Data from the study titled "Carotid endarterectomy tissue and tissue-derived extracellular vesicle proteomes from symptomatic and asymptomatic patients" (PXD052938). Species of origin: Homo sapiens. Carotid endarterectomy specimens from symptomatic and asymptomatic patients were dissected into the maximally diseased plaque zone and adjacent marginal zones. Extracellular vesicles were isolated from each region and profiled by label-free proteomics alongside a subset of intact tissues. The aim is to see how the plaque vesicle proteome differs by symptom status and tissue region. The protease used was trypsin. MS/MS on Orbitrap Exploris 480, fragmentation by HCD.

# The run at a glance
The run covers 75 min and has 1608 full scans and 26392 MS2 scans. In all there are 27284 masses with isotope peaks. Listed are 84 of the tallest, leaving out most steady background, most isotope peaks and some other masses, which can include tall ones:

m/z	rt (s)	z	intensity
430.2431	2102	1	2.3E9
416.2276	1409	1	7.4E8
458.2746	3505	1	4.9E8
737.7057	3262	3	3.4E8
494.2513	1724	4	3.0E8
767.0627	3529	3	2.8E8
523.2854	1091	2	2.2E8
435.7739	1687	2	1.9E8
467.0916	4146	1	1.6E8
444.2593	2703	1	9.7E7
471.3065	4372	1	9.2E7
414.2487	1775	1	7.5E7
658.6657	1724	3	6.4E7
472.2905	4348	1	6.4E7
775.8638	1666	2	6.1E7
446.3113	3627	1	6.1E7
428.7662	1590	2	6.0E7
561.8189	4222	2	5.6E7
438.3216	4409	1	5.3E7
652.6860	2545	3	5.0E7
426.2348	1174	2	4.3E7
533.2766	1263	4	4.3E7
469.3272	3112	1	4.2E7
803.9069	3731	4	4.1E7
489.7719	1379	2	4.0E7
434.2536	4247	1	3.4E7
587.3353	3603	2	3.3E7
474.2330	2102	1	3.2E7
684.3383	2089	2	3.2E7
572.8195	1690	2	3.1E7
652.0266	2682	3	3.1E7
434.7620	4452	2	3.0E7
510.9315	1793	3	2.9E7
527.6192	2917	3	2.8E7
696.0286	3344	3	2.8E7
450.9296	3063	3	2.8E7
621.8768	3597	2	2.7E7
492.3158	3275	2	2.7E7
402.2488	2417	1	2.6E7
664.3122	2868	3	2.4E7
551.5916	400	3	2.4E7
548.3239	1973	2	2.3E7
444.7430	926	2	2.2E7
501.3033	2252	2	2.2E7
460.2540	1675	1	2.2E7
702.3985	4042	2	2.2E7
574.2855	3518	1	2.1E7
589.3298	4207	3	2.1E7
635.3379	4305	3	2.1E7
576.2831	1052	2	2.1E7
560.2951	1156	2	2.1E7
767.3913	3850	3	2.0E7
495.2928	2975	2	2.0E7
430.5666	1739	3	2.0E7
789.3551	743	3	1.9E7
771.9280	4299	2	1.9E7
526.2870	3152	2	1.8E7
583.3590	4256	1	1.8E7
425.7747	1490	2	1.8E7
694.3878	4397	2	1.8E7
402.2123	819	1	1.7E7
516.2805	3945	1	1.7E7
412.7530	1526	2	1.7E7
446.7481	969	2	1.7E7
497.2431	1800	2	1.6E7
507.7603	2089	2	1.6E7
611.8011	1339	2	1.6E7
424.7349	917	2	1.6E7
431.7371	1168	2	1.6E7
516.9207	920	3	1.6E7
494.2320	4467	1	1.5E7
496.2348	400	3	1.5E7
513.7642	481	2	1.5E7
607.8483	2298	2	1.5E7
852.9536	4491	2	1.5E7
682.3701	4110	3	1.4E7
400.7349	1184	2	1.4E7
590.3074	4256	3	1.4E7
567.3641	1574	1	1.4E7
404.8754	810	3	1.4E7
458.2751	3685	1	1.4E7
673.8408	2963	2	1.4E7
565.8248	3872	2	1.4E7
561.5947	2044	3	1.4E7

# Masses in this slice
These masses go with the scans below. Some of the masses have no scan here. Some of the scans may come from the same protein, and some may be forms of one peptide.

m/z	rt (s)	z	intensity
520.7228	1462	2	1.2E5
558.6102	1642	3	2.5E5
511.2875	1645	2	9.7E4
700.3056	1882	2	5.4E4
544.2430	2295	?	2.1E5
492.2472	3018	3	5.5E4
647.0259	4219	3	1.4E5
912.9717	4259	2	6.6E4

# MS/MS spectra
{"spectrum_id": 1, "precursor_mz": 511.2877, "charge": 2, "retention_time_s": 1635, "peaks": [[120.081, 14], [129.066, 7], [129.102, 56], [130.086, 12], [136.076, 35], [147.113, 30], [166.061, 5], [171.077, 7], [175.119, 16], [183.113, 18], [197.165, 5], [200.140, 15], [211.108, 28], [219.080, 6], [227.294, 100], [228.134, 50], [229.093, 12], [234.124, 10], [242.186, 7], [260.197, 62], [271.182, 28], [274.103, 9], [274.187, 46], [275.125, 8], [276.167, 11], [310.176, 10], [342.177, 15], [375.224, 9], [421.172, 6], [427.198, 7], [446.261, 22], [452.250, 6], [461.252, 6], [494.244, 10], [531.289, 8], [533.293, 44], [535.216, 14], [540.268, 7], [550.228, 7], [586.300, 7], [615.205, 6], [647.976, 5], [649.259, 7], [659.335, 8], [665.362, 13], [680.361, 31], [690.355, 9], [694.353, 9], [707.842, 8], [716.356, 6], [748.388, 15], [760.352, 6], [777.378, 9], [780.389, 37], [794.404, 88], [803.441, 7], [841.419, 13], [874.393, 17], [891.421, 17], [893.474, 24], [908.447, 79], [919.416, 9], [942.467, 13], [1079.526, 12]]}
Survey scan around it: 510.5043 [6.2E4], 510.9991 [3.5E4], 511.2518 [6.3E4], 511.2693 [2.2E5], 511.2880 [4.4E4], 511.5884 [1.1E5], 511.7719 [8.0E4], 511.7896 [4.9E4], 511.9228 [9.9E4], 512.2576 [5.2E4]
Assignments:
y(1)	175.119
y(2)	274.187
y(5)	665.362
y(6)	780.389
y(7)	893.474
b(2)	242.186
b(6)	748.388
immonium Y	136.076
Suggested sequence: KIDLYDVR [0.99]
Protein: Voltage-dependent calcium channel subunit alpha-2/delta-1 (CACNA2D1, P54289) (or a close relative)
Likely co-fragmented peptide: INNFSADIK, 2+, precursor 511.27. Ions: y(1) 147.113, b(2) 228.134, y(2) 260.197, b(3) 342.177, y(3) 375.224, y(4) 446.261, y(5) 533.293, y(6) 680.361, y(7) 794.404, y(8) 908.447

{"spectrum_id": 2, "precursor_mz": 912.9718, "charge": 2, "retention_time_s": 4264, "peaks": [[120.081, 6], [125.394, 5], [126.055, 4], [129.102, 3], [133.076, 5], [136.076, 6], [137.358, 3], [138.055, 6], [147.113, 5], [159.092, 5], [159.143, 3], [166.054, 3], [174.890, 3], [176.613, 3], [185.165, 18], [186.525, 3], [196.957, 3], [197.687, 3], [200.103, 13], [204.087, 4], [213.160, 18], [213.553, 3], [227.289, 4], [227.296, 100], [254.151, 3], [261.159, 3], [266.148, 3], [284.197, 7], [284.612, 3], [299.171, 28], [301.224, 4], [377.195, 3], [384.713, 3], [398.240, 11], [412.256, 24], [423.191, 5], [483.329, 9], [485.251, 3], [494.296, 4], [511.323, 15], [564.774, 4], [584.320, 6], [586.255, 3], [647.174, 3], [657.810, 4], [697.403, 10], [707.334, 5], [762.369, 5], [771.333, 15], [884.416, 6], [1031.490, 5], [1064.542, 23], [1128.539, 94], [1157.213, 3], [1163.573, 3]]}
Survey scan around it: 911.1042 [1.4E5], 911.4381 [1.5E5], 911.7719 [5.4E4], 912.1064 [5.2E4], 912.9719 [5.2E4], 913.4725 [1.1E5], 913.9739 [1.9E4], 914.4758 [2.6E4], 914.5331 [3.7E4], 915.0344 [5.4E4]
Assignments:
y(1)	147.113
y(3)	423.191
y(4)	586.255
y(6)	771.333
y(7)	884.416
y(8)	1031.490
y(9)	1128.539
y(9)++	564.774
y(10)++	657.810
b(2)	213.160
b(3)	284.197
b(4)	412.256
b(5)	511.323
b(6)	697.403
y(1)-H2O	129.102
y(6)-CH4SO	707.334
y(9)-CH4SO	1064.542
y(12)-H2O++	762.369
b(5)-NH3	494.296
a(2)	185.165
a(5)	483.329
int AQ	200.103
int FL	261.159
int VAQ	299.171
int VAQV	398.240
int AQVW	485.251
immonium F	120.081
immonium Y	136.076
immonium W	159.092
Suggested sequence: IVAQVWPFLGQYM[+15.9949]EK [0.99]
Protein: Extended synaptotagmin-1 (ESYT1, Q9BSJ8)

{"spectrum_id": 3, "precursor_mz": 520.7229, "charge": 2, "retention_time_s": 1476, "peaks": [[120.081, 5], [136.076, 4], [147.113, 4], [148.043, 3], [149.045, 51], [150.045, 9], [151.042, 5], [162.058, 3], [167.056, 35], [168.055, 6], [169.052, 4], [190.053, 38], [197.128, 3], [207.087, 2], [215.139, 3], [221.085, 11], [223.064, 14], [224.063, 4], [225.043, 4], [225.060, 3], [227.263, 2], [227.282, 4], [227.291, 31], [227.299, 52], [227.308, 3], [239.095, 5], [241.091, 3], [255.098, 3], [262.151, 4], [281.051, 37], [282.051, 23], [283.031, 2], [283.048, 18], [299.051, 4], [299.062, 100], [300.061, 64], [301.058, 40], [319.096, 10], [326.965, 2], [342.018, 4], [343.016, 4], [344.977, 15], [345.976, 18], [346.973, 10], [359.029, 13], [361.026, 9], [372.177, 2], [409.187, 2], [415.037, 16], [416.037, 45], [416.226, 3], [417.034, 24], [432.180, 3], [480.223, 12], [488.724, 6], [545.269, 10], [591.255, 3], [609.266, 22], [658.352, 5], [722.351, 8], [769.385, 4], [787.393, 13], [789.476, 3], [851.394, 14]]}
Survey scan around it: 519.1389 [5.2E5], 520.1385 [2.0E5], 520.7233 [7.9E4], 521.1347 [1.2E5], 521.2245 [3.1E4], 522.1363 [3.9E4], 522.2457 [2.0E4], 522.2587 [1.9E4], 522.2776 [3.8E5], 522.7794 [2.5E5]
Assignments:
y(2)	262.151
y(3)	409.187
y(4)	480.223
y(5)	609.266
y(6)	722.351
y(7)	851.394
b(1)	190.053
b(2)	319.096
b(3)	432.180
y(4)-CH4SO	416.226
y(5)-CH4SO	545.269
y(5)-H2O	591.255
y(6)-CH4SO	658.352
y(7)-CH4SO	787.393
b(2)-CH4SO	255.098
a(1)	162.058
precursor-CH4SO++	488.724
Suggested sequence: [+42.0106]-M[+15.9949]ELEAM[+15.9949]SR [0.90]
Protein: Dolichyl-diphosphooligosaccharide--protein glycosyltransferase subunit TMEM258 (TMEM258, P61165)

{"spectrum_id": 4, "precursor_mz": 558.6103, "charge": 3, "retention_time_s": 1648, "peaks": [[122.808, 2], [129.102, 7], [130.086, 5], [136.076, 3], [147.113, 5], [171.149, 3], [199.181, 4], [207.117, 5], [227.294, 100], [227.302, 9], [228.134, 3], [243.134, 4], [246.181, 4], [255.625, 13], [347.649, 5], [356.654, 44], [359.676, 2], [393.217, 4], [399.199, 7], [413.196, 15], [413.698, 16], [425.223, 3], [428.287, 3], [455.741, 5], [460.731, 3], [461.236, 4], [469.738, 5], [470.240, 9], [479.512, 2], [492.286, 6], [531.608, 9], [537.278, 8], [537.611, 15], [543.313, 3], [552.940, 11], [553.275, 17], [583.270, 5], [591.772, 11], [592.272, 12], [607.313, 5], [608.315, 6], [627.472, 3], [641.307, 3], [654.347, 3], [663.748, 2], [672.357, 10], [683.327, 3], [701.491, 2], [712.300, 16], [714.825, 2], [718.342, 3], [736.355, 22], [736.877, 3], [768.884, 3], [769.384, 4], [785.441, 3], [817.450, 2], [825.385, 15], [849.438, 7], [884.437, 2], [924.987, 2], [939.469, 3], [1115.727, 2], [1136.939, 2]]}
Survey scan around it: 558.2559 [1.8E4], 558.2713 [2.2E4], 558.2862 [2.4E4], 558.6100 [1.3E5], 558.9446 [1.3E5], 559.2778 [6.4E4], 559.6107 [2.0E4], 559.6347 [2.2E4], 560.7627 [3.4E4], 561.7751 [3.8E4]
Assignments:
y(1)	147.113
y(2)	246.181
y(3)	393.217
y(4)	492.286
y(5)	607.313
y(6)	736.355
y(7)	849.438
y(7)++	425.223
y(13)++	768.884
b(4)++	255.625
b(6)	712.300
b(6)++	356.654
b(7)	825.385
b(7)++	413.196
b(8)++	469.738
b(10)++	591.772
b(11)++	641.307
b(12)++	714.825
y(1)-H2O	129.102
y(1)-NH3	130.086
y(4)-CH4SO	428.287
y(5)-CH4SO	543.313
y(6)-CH4SO	672.357
y(6)-H2O	718.342
y(6)-H2O++	359.676
y(7)-CH4SO	785.441
b(6)-H2O++	347.649
b(8)-H2O++	460.731
precursor-CH4SO+++	537.278
precursor-NH3+++	552.940
int IE	243.134
b(7)++ isotope	413.698
precursor-CH4SO+++ isotope	537.611
precursor-NH3+++ isotope	553.275
b(10)++ isotope	592.272
y(13)++ isotope	769.384
Suggested sequence: HTRDSDIIEDVM[+15.9949]VK [0.99]
Protein: Endonuclease domain-containing 1 protein (ENDOD1, O94919)

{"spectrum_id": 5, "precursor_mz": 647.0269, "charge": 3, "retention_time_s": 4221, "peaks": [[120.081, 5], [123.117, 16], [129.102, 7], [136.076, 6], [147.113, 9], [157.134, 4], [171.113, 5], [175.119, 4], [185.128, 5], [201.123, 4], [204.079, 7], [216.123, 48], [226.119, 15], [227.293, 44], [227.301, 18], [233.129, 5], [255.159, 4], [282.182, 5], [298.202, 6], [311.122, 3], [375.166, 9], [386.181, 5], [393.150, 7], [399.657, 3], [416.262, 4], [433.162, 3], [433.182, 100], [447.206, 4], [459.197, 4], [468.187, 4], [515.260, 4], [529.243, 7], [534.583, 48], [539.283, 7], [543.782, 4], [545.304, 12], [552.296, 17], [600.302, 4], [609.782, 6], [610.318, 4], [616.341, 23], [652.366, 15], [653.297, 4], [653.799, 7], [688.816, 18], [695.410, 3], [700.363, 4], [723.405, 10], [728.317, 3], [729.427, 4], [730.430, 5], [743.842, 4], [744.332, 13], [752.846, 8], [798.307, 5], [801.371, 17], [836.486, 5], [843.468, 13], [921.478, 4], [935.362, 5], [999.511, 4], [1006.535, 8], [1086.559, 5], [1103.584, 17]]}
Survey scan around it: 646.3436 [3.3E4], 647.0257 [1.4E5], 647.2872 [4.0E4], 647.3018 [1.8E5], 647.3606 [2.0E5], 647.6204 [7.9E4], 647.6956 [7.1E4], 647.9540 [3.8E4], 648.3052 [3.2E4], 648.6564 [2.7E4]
Assignments:
y(1)	175.119
y(3)	416.262
y(4)	545.304
y(5)	616.341
y(6)	729.427
y(7)	843.468
y(8)	1006.535
y(9)	1103.584
y(9)++	552.296
b(2)	185.128
b(3)	282.182
b(7)	652.366
b(8)	723.405
b(9)	836.486
y(9)-NH3	1086.559
y(9)-NH3++	543.782
a(2)	157.134
a(8)	695.410
int PYN	375.166
int PLAEGA	539.283
immonium Y	136.076
Suggested sequence: IAPLAEGALPYNLAELQR [0.99]
Protein: Electrogenic aspartate/glutamate antiporter SLC25A12, mitochondrial (SLC25A12, O75746)

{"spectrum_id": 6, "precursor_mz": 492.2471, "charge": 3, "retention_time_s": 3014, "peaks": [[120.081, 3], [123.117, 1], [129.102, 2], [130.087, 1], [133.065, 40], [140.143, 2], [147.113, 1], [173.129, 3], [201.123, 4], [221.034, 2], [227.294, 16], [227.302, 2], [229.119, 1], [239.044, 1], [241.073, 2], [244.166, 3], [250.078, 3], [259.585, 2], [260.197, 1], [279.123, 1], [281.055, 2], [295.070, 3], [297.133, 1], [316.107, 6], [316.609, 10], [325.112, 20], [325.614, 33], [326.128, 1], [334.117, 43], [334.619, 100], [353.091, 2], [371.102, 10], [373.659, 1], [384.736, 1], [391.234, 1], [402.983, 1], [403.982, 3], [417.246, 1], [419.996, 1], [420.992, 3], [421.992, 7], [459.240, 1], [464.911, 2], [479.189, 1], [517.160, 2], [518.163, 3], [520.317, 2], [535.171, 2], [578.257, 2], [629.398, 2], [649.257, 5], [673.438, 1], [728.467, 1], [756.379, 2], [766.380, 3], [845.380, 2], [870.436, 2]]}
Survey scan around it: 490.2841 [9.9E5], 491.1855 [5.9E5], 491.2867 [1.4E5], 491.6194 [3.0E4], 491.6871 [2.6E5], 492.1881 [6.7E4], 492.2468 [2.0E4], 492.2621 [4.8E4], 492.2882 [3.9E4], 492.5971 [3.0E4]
Assignments:
y(1)	147.113
y(2)	244.166
y(3)	391.234
y(6)	766.380
y(1)-H2O	129.102
y(1)-NH3	130.087
b(4)-H2O	479.189
b(5)-H2O	578.257
immonium F	120.081
Suggested sequence: ETHEVLDM[+15.9949]LFPK [0.90]
Protein: RUS family member 1 (RUSF1, Q96GQ5)

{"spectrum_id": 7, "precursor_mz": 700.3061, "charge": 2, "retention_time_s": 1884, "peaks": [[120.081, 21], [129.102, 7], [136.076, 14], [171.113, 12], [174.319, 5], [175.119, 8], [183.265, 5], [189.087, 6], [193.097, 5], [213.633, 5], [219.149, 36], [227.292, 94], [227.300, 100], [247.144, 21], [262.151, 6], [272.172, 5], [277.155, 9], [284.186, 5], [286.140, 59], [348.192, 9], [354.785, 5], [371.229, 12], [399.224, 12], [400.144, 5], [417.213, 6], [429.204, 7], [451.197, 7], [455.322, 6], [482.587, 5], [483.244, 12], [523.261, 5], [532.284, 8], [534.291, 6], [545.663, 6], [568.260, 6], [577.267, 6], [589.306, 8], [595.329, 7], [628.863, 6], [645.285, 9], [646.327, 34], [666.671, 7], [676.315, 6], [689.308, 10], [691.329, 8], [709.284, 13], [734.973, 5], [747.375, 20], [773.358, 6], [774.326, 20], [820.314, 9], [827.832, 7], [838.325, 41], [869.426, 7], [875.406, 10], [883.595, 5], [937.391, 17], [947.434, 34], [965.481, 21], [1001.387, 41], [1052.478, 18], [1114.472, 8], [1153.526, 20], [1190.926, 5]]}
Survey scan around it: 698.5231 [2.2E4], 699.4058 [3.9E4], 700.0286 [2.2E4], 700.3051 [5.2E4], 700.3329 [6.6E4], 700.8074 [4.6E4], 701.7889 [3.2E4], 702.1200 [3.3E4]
Assignments:
y(3)	451.197
y(5)	709.284
y(6)	838.325
y(7)	1001.387
y(8)	1114.472
b(2)	171.113
b(3)	286.140
b(4)	399.224
b(6)	691.329
y(5)-CH4SO	645.285
y(6)-CH4SO	774.326
y(6)-H2O	820.314
y(7)-CH4SO	937.391
a(4)	371.229
immonium Y	136.076
Suggested sequence: LGDLYEEEM[+15.9949]RE [0.99]
Protein: Vimentin (VIM, P08670)

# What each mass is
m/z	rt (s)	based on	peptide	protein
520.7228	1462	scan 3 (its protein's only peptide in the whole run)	[+42.0106]-M[+15.9949]ELEAM[+15.9949]SR	TMEM258 (rests on one peptide)
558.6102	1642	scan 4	HTRDSDIIEDVM[+15.9949]VK	ENDOD1
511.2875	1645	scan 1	KIDLYDVR	CACNA2D1 (or a close relative)
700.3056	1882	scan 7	LGDLYEEEM[+15.9949]RE	VIM
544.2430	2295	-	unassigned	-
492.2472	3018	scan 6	ETHEVLDM[+15.9949]LFPK	RUSF1
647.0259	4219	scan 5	IAPLAEGALPYNLAELQR	SLC25A12
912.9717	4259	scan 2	IVAQVWPFLGQYM[+15.9949]EK	ESYT1